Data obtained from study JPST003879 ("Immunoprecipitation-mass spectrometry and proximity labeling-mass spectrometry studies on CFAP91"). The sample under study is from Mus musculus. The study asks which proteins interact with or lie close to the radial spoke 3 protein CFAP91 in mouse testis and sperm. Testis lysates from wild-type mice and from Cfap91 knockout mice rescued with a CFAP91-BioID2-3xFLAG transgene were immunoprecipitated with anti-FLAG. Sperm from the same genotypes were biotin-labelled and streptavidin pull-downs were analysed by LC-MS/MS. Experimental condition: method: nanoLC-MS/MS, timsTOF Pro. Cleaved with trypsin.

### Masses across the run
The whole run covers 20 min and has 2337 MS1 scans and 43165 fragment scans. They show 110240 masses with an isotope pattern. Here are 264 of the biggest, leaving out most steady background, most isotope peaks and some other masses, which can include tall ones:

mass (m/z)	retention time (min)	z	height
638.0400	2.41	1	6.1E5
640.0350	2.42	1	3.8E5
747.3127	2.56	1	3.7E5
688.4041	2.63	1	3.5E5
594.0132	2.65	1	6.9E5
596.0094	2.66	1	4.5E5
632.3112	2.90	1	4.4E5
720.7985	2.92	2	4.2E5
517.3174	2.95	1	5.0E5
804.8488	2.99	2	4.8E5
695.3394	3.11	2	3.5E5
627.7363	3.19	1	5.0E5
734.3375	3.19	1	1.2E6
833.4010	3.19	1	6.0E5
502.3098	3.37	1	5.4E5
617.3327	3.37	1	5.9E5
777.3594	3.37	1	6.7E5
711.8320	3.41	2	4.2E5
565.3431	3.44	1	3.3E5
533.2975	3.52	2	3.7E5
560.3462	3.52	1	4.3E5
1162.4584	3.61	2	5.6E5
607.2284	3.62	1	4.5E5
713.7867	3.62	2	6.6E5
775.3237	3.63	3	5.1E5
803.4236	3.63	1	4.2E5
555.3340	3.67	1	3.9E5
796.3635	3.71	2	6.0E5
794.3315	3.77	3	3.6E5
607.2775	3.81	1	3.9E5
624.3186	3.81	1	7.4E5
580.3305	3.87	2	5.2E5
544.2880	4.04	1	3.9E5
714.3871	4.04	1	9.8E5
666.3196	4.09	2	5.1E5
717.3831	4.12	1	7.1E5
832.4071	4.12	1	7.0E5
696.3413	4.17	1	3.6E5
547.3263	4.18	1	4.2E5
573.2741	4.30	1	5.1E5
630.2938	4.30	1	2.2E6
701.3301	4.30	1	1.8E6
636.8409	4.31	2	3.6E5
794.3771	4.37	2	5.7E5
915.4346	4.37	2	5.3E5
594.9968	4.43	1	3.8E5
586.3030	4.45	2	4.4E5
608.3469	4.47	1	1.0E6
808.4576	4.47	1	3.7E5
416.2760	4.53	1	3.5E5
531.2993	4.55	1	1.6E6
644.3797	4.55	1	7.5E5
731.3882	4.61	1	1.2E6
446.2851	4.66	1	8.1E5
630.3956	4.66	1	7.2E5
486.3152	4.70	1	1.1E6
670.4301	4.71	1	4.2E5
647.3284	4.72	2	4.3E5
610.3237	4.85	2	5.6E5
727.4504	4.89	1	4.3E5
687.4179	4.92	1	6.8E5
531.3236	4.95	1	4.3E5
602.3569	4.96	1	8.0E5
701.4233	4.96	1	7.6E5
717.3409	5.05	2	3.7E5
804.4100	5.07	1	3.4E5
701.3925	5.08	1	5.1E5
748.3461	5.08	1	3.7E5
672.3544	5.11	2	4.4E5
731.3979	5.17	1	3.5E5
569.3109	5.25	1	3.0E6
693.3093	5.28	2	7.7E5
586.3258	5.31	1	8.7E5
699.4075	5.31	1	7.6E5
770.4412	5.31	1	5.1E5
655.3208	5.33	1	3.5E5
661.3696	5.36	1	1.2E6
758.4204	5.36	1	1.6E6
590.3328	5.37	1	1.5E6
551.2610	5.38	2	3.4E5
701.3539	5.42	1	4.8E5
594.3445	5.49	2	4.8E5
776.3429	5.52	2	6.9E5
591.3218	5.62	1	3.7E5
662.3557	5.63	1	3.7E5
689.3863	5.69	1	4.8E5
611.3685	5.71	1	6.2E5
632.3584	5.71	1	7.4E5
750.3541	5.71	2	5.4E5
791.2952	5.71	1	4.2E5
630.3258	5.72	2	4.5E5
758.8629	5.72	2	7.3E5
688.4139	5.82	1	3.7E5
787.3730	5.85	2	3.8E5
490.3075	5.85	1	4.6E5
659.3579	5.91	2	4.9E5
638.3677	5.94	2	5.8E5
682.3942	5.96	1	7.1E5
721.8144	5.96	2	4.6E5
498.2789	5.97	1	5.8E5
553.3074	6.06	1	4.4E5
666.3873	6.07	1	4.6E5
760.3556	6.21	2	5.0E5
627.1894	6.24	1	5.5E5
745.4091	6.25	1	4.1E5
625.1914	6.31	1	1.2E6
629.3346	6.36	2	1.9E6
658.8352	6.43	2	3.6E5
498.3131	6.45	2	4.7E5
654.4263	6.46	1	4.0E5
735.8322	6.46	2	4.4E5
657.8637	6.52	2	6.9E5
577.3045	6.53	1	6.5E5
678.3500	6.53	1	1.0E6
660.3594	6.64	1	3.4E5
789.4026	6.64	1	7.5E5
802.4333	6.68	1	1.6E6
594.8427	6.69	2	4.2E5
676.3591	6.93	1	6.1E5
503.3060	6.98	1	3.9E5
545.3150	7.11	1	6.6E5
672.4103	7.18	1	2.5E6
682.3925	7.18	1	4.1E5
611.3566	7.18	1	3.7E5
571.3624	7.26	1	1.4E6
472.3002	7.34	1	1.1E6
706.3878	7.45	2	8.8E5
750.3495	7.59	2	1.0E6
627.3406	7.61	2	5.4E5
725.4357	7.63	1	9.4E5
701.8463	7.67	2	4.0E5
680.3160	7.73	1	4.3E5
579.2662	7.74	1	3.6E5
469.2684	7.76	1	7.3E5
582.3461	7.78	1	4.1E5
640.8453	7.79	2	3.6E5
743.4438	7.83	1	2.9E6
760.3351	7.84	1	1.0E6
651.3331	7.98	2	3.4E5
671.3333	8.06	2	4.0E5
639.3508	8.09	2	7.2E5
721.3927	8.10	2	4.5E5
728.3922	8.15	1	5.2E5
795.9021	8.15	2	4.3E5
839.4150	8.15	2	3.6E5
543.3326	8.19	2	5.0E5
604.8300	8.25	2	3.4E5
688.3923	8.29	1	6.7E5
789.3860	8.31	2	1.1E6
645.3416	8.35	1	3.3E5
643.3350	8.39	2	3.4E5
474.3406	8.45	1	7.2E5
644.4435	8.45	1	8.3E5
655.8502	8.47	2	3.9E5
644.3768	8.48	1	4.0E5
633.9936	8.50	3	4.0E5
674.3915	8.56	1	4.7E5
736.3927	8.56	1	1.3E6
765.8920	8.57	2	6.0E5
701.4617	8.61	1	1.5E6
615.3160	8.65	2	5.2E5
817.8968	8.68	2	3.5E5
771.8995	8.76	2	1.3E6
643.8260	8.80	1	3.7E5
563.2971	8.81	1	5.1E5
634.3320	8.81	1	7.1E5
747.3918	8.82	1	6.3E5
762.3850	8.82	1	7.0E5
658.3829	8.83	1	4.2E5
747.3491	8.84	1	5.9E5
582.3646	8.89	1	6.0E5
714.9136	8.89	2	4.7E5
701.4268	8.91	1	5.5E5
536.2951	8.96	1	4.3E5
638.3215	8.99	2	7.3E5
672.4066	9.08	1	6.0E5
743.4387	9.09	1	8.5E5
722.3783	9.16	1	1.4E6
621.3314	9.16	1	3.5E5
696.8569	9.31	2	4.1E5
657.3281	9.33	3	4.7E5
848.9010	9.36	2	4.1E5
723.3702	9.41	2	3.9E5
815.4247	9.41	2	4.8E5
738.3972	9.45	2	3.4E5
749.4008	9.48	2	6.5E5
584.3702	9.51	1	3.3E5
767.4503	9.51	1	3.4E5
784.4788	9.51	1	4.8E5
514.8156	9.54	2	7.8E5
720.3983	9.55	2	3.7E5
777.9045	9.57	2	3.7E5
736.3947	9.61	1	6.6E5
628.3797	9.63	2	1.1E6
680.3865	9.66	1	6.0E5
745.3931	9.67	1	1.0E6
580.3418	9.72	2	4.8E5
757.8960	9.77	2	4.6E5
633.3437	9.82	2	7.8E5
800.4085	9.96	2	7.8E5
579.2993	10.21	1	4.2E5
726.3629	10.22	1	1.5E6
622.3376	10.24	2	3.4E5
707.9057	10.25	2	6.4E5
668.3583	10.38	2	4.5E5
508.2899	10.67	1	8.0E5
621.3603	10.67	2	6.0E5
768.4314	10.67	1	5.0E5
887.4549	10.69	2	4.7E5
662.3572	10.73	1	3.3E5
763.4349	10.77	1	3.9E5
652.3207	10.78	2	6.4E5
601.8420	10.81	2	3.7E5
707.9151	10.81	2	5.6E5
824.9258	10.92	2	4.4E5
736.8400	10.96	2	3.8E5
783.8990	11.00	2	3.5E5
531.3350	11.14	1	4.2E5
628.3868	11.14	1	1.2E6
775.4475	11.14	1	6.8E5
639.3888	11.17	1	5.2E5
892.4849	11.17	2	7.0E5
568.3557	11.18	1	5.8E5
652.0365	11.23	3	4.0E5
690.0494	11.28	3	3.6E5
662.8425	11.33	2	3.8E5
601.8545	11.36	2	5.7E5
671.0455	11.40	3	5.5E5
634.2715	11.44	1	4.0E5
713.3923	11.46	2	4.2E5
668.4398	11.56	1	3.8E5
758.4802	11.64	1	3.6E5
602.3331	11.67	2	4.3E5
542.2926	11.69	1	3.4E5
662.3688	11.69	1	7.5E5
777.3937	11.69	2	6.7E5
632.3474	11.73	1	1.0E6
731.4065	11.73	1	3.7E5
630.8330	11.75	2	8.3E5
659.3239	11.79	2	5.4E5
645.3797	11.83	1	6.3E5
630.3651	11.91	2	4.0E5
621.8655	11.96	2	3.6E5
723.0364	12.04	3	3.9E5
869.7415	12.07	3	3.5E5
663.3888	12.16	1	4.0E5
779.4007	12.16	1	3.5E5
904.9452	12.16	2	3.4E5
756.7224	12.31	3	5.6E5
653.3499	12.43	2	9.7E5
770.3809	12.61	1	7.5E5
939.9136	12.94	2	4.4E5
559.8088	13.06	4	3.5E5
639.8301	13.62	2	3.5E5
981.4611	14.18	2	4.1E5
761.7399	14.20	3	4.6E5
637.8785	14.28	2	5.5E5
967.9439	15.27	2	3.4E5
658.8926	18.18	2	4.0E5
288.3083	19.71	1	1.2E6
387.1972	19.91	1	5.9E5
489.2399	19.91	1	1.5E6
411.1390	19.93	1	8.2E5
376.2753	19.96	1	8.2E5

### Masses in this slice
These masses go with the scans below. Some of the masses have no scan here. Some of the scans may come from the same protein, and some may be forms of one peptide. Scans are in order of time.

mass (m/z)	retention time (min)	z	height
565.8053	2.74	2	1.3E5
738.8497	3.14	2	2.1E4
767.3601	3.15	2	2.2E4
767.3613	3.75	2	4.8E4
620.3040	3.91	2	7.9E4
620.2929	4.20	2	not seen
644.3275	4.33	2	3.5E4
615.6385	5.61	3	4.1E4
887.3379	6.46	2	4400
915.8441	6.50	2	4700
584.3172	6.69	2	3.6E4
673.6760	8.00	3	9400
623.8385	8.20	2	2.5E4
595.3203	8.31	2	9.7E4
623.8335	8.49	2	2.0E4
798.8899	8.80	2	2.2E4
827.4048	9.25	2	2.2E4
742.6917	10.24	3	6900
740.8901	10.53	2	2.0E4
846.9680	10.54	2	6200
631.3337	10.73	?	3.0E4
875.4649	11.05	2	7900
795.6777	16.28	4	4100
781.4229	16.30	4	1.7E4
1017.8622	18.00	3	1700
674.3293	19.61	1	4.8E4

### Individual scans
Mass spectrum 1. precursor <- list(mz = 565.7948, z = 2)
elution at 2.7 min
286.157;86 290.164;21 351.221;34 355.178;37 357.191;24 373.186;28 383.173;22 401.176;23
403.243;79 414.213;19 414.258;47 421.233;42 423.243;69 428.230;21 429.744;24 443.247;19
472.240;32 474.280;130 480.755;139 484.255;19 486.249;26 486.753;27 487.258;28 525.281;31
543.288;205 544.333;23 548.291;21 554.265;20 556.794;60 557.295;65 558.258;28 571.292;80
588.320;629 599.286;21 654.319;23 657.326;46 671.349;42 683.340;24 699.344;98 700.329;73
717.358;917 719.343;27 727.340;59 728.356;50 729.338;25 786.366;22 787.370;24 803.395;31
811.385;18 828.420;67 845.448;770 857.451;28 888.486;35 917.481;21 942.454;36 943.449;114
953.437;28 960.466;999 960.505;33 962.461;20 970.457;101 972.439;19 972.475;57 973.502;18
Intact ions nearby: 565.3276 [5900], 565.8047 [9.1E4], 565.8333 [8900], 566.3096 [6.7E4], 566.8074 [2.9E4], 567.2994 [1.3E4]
Annotation: {"y5": 588.32, "y6 +E": 717.36, "y7 +K": 845.45, "y8 +D": 960.47, "b5": 657.33, "b6 +A": 728.36, "y5-NH3": 571.29, "y6-H2O": 699.34, "y6-NH3": 700.33, "y7-NH3": 828.42, "y8-H2O": 942.45, "y8-NH3": 943.45, "prec-H2O++": 556.79, "prec-H2O++ isotope": 557.30}
Peptide call: [Carbamidomethyl]-LDKENAIDR
Conf.: low
Other possibilities: [Carbamidomethyl]-LDKENALDR (low)

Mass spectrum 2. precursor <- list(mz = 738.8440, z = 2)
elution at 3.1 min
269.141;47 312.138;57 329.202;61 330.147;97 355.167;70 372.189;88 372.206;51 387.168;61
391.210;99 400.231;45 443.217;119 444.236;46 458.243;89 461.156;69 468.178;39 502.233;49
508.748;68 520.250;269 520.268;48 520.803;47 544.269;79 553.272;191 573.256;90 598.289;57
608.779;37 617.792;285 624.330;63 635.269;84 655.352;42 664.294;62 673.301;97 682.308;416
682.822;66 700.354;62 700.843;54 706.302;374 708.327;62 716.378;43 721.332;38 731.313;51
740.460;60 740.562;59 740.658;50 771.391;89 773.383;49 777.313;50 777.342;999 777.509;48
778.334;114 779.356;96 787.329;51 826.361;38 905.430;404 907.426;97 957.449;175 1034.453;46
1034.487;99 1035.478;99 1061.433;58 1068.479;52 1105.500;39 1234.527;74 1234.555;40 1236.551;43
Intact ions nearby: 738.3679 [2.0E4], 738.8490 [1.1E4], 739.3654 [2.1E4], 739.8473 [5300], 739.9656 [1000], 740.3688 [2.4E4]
Annotation: {"y5": 635.27, "y6 +A": 706.30, "y7 +A": 777.34, "y8 +K": 905.43, "y9 +E": 1034.49, "y10 +A": 1105.50, "y11 +E": 1234.56, "y11++": 617.79, "y12++ +E": 682.31, "b4": 443.22, "b6 +EK": 700.35, "b7 +A": 771.39, "b9 +AD": 957.45, "y4-H2O": 502.23, "y11-H2O++": 608.78, "y12-H2O++": 673.30, "b10-H2O": 1068.48, "internal DESE": 461.16}
Peptide call: LEEAEKAADESER
Conf.: very high

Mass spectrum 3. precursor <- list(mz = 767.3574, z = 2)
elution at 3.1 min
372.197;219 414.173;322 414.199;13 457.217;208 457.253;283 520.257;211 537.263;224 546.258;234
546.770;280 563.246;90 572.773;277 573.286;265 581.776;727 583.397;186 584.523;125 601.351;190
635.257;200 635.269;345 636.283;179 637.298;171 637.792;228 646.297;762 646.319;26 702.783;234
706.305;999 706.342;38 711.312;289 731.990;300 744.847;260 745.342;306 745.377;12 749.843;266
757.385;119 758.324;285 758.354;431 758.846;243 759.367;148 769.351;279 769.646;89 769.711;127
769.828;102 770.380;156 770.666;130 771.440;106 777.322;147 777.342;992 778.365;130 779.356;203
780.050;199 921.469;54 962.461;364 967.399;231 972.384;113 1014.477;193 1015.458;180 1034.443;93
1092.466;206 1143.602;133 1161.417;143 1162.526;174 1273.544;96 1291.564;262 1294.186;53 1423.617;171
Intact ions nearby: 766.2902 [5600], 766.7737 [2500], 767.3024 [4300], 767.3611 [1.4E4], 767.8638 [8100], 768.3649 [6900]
Compared with scan 2, this peptide measures about 57.03 Da heavier. Shared peaks include scan 2's y5, y6 and y7. Moved by the same mass: that scan's b6 to 757.39, b9 to 1014.48, y8 to 962.46, y10 to 1162.53, y11 to 1291.56.
Annotation: {"y5": 635.26, "y6 +A": 706.31, "y7 +A": 777.34, "y8 +K[Carbamidomethyl]": 962.46, "y9++ +E": 546.26, "y10 +A": 1162.53, "y10++": 581.78, "y11 +E": 1291.56, "y11++": 646.30, "b6": 757.39, "b9 +AAD": 1014.48, "y10-H2O++": 572.77, "y11-H2O": 1273.54, "y11-H2O++": 637.30, "y11-NH3++": 637.79, "b10-H2O++": 563.25, "prec-H2O++": 758.35, "prec-NH3++": 758.85}
Peptide call: LEEAEK[Carbamidomethyl]AADESER
Conf.: moderate

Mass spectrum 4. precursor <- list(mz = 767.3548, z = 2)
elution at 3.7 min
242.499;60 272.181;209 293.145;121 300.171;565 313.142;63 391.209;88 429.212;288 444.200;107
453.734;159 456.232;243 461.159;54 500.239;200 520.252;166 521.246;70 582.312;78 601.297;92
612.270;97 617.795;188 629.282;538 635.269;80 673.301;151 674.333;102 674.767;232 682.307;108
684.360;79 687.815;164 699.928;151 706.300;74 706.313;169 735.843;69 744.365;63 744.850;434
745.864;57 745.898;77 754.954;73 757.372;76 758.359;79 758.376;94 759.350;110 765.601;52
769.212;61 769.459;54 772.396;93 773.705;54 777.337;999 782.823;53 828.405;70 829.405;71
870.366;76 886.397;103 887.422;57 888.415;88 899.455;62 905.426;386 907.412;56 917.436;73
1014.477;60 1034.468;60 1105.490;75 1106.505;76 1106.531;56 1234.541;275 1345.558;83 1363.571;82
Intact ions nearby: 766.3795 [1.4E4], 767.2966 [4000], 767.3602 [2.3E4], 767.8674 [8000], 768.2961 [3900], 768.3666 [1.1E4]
Against scan 2, this peptide measures about 57.02 Da heavier. Shared peaks include scan 2's y5, y6, y7, y8, y9, y10, y11 and y12++. Moved by the same mass: that scan's b4 to 500.24, b6 to 757.37, b7 to 828.41, b9 to 1014.48.
Annotation: {"y5": 635.27, "y6 +A": 706.30, "y7 +A": 777.34, "y8 +K": 905.43, "y9 +E": 1034.47, "y10 +A": 1105.49, "y11 +E": 1234.54, "y12 +E": 1363.57, "y12++": 682.31, "b4": 500.24, "b5 +E": 629.28, "b6 +K": 757.37, "b7 +A": 828.41, "b8 +A": 899.46, "b9 +D": 1014.48, "y8-H2O": 887.42, "y8-NH3": 888.42, "y12-H2O++": 673.30, "prec-H2O++": 758.36, "b7 isotope": 829.41}
Peptide call: [Carbamidomethyl]-LEEAEKAADESER
Conf.: moderate

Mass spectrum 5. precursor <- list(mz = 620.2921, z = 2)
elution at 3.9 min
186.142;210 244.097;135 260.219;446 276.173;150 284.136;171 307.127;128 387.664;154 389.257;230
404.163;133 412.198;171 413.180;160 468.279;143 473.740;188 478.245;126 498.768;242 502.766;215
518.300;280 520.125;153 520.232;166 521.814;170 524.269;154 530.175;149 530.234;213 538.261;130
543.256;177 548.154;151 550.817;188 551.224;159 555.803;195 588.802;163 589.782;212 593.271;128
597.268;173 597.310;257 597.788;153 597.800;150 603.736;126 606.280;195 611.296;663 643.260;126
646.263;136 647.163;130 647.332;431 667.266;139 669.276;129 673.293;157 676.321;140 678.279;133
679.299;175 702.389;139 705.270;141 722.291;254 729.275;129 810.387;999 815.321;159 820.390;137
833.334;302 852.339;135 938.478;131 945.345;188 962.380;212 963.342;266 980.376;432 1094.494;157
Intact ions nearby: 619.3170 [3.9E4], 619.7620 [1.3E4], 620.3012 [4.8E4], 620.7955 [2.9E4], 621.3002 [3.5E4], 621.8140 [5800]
Annotation: {"y5": 647.33, "y6 +Y": 810.39, "y7 +K": 938.48, "b5": 722.29, "b7 +EE": 980.38, "b5-NH3": 705.27, "b6-H2O": 833.33, "b7-H2O": 962.38, "b7-NH3": 963.34, "prec-H2O++": 611.30}
Peptide call: [Carbamidomethyl]-EDKYEEEIK
Conf.: very low
Other possibilities: ED[Carbamidomethyl]KYEEEIK (very low); E[Carbamidomethyl]DKYEEEIK (very low)

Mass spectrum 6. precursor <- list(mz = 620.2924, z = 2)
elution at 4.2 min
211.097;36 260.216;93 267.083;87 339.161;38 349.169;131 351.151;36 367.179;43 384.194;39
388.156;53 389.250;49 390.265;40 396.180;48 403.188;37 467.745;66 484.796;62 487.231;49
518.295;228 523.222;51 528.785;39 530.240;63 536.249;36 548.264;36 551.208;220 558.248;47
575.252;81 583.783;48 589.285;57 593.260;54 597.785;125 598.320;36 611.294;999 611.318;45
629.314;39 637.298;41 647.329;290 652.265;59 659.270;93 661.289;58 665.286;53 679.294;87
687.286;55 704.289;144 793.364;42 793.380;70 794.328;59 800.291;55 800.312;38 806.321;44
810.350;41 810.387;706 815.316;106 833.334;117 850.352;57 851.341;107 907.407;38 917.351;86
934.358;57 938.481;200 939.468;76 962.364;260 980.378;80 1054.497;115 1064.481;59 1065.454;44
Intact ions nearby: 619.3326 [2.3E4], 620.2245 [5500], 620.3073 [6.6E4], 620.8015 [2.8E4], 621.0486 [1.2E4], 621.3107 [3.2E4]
Annotation: {"y5": 647.33, "y6 +Y": 810.39, "y7 +K": 938.48, "b4": 593.26, "b6 +EE": 851.34, "b7 +E": 980.38, "y5-H2O": 629.31, "y6-NH3": 793.36, "b4-H2O": 575.25, "b5-H2O": 704.29, "b6-H2O": 833.33, "b7-H2O": 962.36, "prec-H2O++": 611.29}
Peptide call: [Carbamidomethyl]-EDKYEEEIK
Conf.: low
Other possibilities: ED[Carbamidomethyl]KYEEEIK (very low); E[Carbamidomethyl]DKYEEEIK (very low)

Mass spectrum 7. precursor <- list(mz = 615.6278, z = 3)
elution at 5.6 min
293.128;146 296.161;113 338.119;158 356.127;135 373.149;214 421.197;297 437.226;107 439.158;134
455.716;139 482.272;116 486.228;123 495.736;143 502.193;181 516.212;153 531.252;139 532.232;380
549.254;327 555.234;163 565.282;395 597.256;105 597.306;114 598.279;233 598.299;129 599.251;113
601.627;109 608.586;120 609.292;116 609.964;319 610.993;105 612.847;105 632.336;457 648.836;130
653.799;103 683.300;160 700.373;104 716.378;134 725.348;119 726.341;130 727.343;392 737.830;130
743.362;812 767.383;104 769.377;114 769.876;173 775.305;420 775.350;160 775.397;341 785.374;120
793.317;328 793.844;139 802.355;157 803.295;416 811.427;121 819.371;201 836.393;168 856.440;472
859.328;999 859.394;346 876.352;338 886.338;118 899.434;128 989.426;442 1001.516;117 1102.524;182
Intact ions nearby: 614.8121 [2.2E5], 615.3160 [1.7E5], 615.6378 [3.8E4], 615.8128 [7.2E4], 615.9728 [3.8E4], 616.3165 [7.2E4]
Annotation: no assignments
Peptide call: none found

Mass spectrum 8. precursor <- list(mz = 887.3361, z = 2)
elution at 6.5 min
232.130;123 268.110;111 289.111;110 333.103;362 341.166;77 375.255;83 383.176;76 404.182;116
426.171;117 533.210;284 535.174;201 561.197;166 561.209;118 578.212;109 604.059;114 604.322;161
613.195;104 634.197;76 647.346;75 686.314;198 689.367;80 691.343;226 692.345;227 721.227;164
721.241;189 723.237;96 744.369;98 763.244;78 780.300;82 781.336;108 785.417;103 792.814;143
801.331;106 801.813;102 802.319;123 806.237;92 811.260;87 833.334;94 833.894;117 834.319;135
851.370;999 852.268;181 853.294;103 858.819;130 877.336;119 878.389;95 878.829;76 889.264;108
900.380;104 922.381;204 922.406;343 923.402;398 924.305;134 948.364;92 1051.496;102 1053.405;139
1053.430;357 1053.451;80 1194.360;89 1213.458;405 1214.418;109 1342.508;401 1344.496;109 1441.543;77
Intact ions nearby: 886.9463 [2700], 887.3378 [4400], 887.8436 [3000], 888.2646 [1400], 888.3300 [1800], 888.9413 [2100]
Annotation: {"y6": 691.34, "y7 +C[Carbamidomethyl]": 851.37, "y8 +A": 922.41, "y9 +M": 1053.45, "y10 +C[Carbamidomethyl]": 1213.46, "y11 +E": 1342.51, "y14++ +DC[Carbamidomethyl]V": 858.82, "b5": 561.20, "b6 +C[Carbamidomethyl]": 721.23, "b7 +M": 852.27, "y13-NH3++": 792.81, "prec-NH3++": 878.83, "y8 isotope": 923.40}
Peptide call: GDC[Carbamidomethyl]VEC[Carbamidomethyl]MAC[Carbamidomethyl]SDNTVR
Conf.: very high

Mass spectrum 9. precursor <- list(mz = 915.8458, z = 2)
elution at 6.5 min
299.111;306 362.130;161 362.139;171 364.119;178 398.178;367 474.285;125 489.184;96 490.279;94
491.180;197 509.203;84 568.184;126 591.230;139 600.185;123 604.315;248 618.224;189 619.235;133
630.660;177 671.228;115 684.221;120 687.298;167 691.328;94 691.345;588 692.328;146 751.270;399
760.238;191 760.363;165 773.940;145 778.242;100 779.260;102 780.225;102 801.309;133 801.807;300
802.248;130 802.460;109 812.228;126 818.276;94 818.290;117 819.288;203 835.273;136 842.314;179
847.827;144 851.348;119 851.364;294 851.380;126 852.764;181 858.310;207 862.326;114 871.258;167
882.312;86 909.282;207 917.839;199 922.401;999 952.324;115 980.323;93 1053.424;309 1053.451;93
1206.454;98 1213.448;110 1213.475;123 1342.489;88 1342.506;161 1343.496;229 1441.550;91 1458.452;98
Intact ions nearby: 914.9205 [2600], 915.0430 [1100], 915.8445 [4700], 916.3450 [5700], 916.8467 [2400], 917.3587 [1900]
Annotation: {"y5": 604.32, "y6 +S": 691.35, "y7 +C[Carbamidomethyl]": 851.36, "y8 +A": 922.40, "y9 +M": 1053.45, "y10 +C[Carbamidomethyl]": 1213.48, "y11 +E": 1342.51, "y13++ +C[Carbamidomethyl]V": 801.31, "b4": 489.18, "b5 +E": 618.22, "b6 +C[Carbamidomethyl]": 778.24, "b7 +M": 909.28, "b8 +A": 980.32, "b6-H2O": 760.24, "a8": 952.32}
Peptide call: [Carbamidomethyl]-GDC[Carbamidomethyl]VEC[Carbamidomethyl]MAC[Carbamidomethyl]SDNTVR
Conf.: low
Other possibilities: GD[Carbamidomethyl]C[Carbamidomethyl]VEC[Carbamidomethyl]MAC[Carbamidomethyl]SDNTVR (very low)

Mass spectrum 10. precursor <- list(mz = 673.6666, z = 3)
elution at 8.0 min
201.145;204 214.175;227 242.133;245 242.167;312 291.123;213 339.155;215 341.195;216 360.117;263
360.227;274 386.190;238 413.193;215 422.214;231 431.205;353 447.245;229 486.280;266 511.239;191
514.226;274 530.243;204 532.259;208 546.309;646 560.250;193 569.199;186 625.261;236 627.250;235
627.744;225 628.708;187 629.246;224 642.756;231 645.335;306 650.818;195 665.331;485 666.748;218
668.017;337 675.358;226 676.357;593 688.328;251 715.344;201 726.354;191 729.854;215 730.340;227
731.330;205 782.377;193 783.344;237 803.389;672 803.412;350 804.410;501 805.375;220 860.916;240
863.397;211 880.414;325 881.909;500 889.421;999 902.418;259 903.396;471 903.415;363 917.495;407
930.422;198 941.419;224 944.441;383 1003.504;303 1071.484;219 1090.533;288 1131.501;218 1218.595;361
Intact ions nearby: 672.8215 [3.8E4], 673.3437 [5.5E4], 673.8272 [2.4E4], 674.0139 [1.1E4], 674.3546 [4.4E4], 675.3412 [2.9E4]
Annotation: {"y3 +YHK": 447.25, "y4 +V": 546.31, "y5 +E": 675.36, "y6 +Q": 803.41, "y8 +SL": 1003.50, "y9 +S": 1090.53, "y10 +Q": 1218.60, "y11++ +A": 645.34, "y16++": 860.92, "y17++ +G": 889.42, "b8": 730.34, "y12-NH3++": 665.33, "y13-NH3++": 729.85, "y17-H2O++": 880.41}
Peptide call: [Carbamidomethyl]-AIGSASEGAQSSLQEVYHK
Conf.: low

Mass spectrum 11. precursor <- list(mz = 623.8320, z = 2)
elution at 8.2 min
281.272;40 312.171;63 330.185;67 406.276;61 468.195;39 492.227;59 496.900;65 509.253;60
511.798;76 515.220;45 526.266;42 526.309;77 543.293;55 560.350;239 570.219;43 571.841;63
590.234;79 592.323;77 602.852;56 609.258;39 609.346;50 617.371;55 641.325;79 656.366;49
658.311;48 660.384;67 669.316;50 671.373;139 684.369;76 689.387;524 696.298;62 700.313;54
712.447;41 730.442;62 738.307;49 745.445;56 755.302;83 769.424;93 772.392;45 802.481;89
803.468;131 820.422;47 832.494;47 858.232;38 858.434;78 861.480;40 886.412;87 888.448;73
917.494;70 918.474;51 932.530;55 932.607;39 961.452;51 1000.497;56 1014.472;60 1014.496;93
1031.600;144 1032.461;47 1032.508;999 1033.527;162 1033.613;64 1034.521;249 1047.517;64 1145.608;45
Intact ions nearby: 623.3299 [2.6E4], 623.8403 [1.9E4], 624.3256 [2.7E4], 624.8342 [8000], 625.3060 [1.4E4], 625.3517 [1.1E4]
Annotation: {"y4": 560.35, "y5 +E": 689.39, "y6 +L": 802.48, "y7 +D": 917.49, "y8 +D": 1032.51, "y9 +I": 1145.61, "y5-H2O": 671.37, "y8-H2O": 1014.50, "b6-H2O": 669.32}
Peptide call: TIDDLED[Carbamidomethyl]KLK
Conf.: low
Other possibilities: TIDDLEDK[Carbamidomethyl]LK (very low)

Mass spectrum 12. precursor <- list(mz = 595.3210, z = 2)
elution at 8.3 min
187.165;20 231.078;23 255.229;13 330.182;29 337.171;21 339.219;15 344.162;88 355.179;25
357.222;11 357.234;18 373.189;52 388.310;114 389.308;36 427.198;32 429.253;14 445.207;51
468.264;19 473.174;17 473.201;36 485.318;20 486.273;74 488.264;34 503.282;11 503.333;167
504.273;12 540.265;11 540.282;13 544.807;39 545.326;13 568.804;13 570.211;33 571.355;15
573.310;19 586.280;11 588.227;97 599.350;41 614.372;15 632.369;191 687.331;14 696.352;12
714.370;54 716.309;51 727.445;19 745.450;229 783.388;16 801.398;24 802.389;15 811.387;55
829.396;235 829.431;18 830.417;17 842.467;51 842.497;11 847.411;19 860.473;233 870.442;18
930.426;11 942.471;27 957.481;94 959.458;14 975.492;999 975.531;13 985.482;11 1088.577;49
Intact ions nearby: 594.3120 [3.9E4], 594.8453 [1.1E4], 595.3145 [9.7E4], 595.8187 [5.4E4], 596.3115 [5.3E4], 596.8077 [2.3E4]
Annotation: {"y5": 632.37, "y6 +L": 745.45, "y7 +D": 860.47, "y8 +D": 975.49, "y9 +I": 1088.58, "b6": 687.33, "b8 +DK": 930.43, "y6-H2O": 727.45, "y7-H2O": 842.47, "y8-H2O": 957.48, "b5-H2O": 540.27}
Peptide call: TIDDLEDKLK
Conf.: very high

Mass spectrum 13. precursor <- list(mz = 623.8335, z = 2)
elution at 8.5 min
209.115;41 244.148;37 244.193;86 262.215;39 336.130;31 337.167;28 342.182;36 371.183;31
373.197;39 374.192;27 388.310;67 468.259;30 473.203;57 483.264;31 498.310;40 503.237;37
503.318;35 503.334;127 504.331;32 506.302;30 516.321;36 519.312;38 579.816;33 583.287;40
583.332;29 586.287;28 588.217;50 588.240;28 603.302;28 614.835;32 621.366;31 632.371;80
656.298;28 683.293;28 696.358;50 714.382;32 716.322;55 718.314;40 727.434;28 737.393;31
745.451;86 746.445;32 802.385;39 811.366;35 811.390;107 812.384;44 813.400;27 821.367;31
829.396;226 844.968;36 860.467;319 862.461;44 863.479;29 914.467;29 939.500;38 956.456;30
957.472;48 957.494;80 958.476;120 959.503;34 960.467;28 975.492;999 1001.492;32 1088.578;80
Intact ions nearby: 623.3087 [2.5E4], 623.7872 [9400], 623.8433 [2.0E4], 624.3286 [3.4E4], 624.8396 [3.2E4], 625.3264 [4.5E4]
Compared with scan 12, this peptide measures about 57.02 Da heavier. Recurring here: scan 12's y5, y6, y7, y8 and y9.
Annotation: {"y4": 503.32, "y5 +E": 632.37, "y6 +L": 745.45, "y7 +D": 860.47, "y8 +D": 975.49, "y9 +I": 1088.58, "y6-H2O": 727.43, "y8-H2O": 957.49, "y8-NH3": 958.48, "prec-H2O++": 614.84}
Peptide call: [Carbamidomethyl]-TIDDLEDKLK
Conf.: moderate

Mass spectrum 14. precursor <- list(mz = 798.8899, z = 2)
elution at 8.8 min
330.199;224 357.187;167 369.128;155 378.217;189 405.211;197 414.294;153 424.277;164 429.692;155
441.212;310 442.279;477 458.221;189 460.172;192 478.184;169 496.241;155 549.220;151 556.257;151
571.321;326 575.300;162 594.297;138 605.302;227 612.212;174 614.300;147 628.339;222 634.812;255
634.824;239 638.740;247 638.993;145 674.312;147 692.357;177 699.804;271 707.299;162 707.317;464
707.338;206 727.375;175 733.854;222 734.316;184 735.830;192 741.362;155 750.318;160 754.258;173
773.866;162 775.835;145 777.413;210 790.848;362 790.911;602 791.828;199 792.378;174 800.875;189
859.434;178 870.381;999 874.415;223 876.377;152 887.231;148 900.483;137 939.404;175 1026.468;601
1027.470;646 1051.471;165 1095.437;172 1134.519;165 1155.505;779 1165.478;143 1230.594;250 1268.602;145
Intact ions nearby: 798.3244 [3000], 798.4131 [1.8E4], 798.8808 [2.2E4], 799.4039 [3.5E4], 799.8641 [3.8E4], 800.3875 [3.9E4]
Annotation: {"y6": 707.32, "y7 +Y": 870.38, "y9 +GV": 1026.47, "y10 +E": 1155.51, "y11 +L": 1268.60, "y11++": 634.81, "b6": 628.34, "internal TNLE": 458.22, "y9 isotope": 1027.47}
Peptide call: LTNLEGVYNSETEK
Conf.: high

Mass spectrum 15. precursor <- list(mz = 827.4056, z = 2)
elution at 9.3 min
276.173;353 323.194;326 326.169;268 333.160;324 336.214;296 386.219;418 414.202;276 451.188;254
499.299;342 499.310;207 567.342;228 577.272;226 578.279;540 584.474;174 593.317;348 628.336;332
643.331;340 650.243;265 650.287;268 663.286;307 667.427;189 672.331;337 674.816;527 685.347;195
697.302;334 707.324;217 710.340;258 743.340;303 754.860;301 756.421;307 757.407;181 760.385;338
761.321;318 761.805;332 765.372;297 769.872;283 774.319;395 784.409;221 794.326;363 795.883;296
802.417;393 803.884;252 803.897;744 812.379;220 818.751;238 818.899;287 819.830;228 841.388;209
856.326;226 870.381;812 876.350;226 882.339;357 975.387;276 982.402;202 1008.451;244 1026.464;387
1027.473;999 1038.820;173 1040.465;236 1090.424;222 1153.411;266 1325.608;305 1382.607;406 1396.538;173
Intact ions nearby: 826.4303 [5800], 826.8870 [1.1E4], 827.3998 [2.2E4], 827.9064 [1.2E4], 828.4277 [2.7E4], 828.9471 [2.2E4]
Annotation: {"y6": 707.32, "y7 +Y": 870.38, "y9 +GV": 1026.46, "y11 +LE[Carbamidomethyl]": 1325.61, "b5": 628.34, "b6 +G": 685.35, "b7 +V": 784.41, "y9-H2O": 1008.45, "a7": 756.42, "prec-NH3++": 818.90}
Peptide call: LTNLE[Carbamidomethyl]GVYNSETEK
Conf.: very low

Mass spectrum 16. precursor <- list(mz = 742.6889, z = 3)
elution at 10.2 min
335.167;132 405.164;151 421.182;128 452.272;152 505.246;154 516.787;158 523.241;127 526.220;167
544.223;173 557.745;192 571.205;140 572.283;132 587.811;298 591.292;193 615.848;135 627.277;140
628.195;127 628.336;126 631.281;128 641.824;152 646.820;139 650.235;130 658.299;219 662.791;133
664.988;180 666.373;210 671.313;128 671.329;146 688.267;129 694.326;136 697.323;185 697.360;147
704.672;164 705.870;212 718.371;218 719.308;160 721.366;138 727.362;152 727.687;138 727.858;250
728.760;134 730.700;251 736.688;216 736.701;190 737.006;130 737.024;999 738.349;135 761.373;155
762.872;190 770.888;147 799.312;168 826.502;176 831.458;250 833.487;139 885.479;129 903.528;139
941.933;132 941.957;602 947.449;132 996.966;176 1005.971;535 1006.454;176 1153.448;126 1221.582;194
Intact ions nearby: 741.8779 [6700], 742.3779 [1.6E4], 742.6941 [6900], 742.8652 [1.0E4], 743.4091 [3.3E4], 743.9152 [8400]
Annotation: {"y6": 718.37, "y7 +L": 831.46, "y13++": 762.87, "y17++": 1005.97, "y18+++ +T": 704.67, "b11++": 662.79, "y8-NH3": 885.48, "y17-H2O++": 996.97, "b5-H2O": 571.21, "b7-H2O": 799.31, "prec-H2O+++": 736.69, "prec-NH3+++": 737.01}
Peptide call: [Carbamidomethyl]-GTEDELDKYSEALKDAQEK
Conf.: very low

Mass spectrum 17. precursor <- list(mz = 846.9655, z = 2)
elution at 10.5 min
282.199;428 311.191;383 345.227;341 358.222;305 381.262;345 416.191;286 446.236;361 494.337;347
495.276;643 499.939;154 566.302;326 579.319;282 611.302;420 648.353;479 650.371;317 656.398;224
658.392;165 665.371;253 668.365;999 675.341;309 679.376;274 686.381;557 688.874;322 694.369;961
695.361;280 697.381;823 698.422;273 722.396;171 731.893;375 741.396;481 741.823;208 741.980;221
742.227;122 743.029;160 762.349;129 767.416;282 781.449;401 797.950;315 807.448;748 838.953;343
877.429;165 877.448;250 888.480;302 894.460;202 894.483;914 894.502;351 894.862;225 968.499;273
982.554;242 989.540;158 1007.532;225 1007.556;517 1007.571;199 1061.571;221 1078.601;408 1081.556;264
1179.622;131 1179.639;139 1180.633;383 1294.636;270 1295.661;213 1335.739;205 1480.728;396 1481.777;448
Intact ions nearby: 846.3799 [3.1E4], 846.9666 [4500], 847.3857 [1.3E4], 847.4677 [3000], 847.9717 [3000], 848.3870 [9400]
Annotation: {"y4": 495.28, "y5 +A": 566.30, "y6 +Q": 694.37, "y7 +I": 807.45, "y8 +S": 894.48, "y9 +L": 1007.56, "y10 +A": 1078.60, "y11 +T": 1179.64, "y13++ +VD": 697.38, "b7": 686.38, "b13": 1335.74, "b13++": 668.37, "y8-NH3": 877.45, "y9-H2O": 989.54, "y10-NH3": 1061.57, "y13-NH3++": 688.87, "y14-H2O++": 731.89, "b8-H2O": 781.45}
Peptide call: VLSVDTALSIQAHPNK
Conf.: very high

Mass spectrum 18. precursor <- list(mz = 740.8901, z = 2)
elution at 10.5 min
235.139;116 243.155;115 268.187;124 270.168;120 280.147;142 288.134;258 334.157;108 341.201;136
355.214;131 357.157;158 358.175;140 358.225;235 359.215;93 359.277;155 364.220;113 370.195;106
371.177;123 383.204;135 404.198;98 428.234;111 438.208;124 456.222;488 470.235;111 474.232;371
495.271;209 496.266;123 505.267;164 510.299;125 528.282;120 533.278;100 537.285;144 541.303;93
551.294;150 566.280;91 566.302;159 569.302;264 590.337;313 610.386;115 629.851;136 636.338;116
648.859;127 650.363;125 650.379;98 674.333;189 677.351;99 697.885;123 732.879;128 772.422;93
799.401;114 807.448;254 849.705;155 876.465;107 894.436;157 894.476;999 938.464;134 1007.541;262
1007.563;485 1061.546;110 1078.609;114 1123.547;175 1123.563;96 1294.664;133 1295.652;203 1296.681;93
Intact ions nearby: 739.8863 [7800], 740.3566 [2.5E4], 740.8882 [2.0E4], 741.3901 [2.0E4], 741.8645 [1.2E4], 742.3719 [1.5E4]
Relative to scan 17, the neutral mass is about 212.15 Da lighter. Recurring here: that scan's y4, y5, y7, y8, y9 and y10. Shifted by that mass: scan 17's b13 to 1123.56 (b11 here).
Annotation: {"y4": 495.27, "y5 +A": 566.30, "y7 +IQ": 807.45, "y8 +S": 894.48, "y9 +L": 1007.56, "y10 +A": 1078.61, "y11++ +T": 590.34, "y12 +D": 1294.66, "b7": 674.33, "b11": 1123.56, "y8-H2O": 876.47, "b6-H2O": 569.30}
Peptide call: SVDTALSIQAHPNK
Conf.: very high

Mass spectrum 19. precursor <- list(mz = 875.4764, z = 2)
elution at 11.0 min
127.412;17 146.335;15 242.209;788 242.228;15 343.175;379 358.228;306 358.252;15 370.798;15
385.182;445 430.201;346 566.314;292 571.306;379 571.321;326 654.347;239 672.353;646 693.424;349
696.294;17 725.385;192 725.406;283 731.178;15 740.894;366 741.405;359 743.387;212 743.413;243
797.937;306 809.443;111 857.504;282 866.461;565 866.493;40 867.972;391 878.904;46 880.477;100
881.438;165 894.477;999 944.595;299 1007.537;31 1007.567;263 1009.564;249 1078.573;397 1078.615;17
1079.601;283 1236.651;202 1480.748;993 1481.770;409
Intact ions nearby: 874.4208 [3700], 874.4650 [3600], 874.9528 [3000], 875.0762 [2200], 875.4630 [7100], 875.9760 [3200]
Annotation: {"y5": 566.31, "y8 +SIQ": 894.48, "y9 +L": 1007.57, "y10 +A": 1078.62, "y14": 1480.75, "y14++": 740.89, "b5": 571.31, "b6 +T": 672.35, "b7 +A": 743.39, "b6-H2O": 654.35, "b7-H2O": 725.39, "prec-H2O++": 866.46}
Peptide call: [Carbamidomethyl]-VLSVDTALSIQAHPNK
Conf.: low

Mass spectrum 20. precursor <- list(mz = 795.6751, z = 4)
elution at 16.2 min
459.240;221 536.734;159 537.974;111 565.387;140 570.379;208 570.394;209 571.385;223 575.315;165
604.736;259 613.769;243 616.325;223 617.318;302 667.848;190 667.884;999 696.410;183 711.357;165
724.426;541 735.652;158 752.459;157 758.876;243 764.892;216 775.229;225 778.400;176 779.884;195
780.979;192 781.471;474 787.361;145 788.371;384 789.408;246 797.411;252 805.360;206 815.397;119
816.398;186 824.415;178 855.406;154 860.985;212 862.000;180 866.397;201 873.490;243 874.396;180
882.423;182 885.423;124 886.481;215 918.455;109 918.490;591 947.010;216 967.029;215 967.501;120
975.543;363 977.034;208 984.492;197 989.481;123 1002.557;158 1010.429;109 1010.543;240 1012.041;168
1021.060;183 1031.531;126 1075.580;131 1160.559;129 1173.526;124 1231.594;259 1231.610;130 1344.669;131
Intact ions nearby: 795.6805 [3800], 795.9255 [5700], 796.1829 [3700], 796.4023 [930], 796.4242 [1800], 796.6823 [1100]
Annotation: {"y4": 570.38, "y11++": 667.88, "y12++ +L": 724.43, "y13++ +I": 780.98, "y14++ +C[Carbamidomethyl]": 860.99, "y15++ +D": 918.49, "y17++ +AL": 1010.54, "b9": 805.36, "b10 +L": 918.46, "b11 +L": 1031.53, "b12 +E": 1160.56, "b13 +A": 1231.61, "b9-H2O": 787.36}
Peptide call: KDGSASGTTLLEALDC[Carbamidomethyl]ILPPTRPTDK[Carbamidomethyl]PLR
Conf.: very low
Other possibilities: KDGSASGTTLLEALDC[Carbamidomethyl]ILPPTRPTD[Carbamidomethyl]KPLR (very low)

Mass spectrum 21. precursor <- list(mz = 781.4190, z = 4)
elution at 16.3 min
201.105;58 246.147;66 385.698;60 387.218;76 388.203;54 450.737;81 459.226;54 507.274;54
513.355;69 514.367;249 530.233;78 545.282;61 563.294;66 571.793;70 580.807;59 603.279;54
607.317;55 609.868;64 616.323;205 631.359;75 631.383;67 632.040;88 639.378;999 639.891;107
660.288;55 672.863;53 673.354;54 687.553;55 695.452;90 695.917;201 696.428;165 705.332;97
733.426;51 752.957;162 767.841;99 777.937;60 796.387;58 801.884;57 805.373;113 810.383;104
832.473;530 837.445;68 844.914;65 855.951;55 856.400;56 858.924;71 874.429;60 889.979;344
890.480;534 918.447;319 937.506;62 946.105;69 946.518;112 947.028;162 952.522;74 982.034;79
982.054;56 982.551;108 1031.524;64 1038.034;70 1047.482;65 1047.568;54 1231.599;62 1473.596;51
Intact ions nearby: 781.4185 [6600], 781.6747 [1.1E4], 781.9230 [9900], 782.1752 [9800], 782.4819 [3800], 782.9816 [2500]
Annotation: {"y4": 513.36, "y11++": 639.38, "y12++ +L": 695.92, "y14++ +C[Carbamidomethyl]I": 832.47, "y15++ +D": 889.98, "y16++ +L": 946.52, "y16+++": 631.36, "y17++ +A": 982.03, "b5": 459.23, "b7 +SG": 603.28, "b9 +TT": 805.37, "b10 +L": 918.45, "b11 +L": 1031.52, "b12++ +E": 580.81, "b13 +A": 1231.60, "b13++": 616.32, "b14++ +L": 672.86, "b16++ +DC[Carbamidomethyl]": 810.38, "y16-H2O++": 937.51, "y18-NH3++": 1038.03, "b11-H2O++": 507.27, "b12-H2O++": 571.79, "b13-H2O++": 607.32, "b16-NH3++": 801.88, "y15++ isotope": 890.48, "y16++ isotope": 947.03}
Peptide call: KDGSASGTTLLEALDC[Carbamidomethyl]ILPPTRPTDKPLR
Conf.: high

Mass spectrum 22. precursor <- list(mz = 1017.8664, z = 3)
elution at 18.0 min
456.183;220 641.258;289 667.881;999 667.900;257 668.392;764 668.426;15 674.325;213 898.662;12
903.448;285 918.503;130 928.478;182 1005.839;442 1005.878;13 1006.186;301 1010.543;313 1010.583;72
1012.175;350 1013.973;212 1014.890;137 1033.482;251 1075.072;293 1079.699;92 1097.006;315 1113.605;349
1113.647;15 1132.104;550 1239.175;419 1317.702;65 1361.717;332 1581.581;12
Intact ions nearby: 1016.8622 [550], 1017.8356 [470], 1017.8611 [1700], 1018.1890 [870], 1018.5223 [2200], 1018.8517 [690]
Annotation: {"y11++": 667.88, "y15++": 918.50, "y17++ +AL": 1010.54, "y18++ +E": 1075.07, "y23++": 1317.70, "b10": 903.45, "prec-NH3+++": 1012.18}
Peptide call: DGSASGTTLLEALDC[Carbamidomethyl]ILPPTRPTD[Carbamidomethyl]KPLR
Conf.: very low
Other possibilities: DGSASGTTLLEALDC[Carbamidomethyl]ILPPTRPTDK[Carbamidomethyl]PLR (very low)

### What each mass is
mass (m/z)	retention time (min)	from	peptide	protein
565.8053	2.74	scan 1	[Carbamidomethyl]-LDKENAIDR (I or L uncertain)	Tpm1 (or a close relative)
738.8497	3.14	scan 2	LEEAEKAADESER	Tpm1 (or a close relative)
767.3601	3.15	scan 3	LEEAEK[Carbamidomethyl]AADESER (uncertain)	Tpm1 (or a close relative), if the peptide is right
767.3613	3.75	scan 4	[Carbamidomethyl]-LEEAEKAADESER (uncertain)	Tpm1 (or a close relative), if the peptide is right
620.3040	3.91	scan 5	[Carbamidomethyl]-EDKYEEEIK (only a guess)	Tpm1 (or a close relative), if the peptide is right
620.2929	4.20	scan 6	[Carbamidomethyl]-EDKYEEEIK (uncertain)	Tpm1 (or a close relative), if the peptide is right
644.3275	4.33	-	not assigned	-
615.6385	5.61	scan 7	not assigned	-
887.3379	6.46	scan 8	GDC[Carbamidomethyl]VEC[Carbamidomethyl]MAC[Carbamidomethyl]SDNTVR	Mpi
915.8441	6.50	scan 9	[Carbamidomethyl]-GDC[Carbamidomethyl]VEC[Carbamidomethyl]MAC[Carbamidomethyl]SDNTVR (only a guess)	Mpi, if the peptide is right
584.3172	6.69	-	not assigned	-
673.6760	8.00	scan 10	[Carbamidomethyl]-AIGSASEGAQSSLQEVYHK (only a guess)	Psma5, if the peptide is right
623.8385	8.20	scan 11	TIDDLED[Carbamidomethyl]KLK (only a guess)	a variant or close relative of Tpm1, if the peptide is right
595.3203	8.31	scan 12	TIDDLEDKLK	a variant or close relative of Tpm1
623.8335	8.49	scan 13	[Carbamidomethyl]-TIDDLEDKLK (uncertain)	a variant or close relative of Tpm1, if the peptide is right
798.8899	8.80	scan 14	LTNLEGVYNSETEK	Myo5a
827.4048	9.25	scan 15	LTNLE[Carbamidomethyl]GVYNSETEK (only a guess)	Myo5a, if the peptide is right
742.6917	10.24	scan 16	[Carbamidomethyl]-GTEDELDKYSEALKDAQEK (only a guess)	Tpm1 (or a close relative), if the peptide is right
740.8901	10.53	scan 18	SVDTALSIQAHPNK	Mpi
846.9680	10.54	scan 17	VLSVDTALSIQAHPNK	Mpi
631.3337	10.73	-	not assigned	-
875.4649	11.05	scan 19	[Carbamidomethyl]-VLSVDTALSIQAHPNK (only a guess)	Mpi, if the peptide is right
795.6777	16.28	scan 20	KDGSASGTTLLEALDC[Carbamidomethyl]ILPPTRPTDK[Carbamidomethyl]PLR (only a guess)	Eef1a1, if the peptide is right
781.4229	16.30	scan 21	KDGSASGTTLLEALDC[Carbamidomethyl]ILPPTRPTDKPLR	Eef1a1
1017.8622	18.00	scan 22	DGSASGTTLLEALDC[Carbamidomethyl]ILPPTRPTD[Carbamidomethyl]KPLR (only a guess)	Eef1a1, if the peptide is right
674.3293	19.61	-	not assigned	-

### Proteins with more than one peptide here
- Scans 1, 2 and 12: 3 peptides of Tropomyosin alpha-1 chain (Tpm1, P58771) or of its close relatives. Scans 3, 4, 5, 6, 11, 13 and 16 may belong here too.
- Scans 8, 17 and 18: 3 peptides of Mannose-6-phosphate isomerase (Mpi, Q924M7). These scans cover residues 100-115 and 281-295 of its 423 residues. Scans 9 and 19 may belong here too.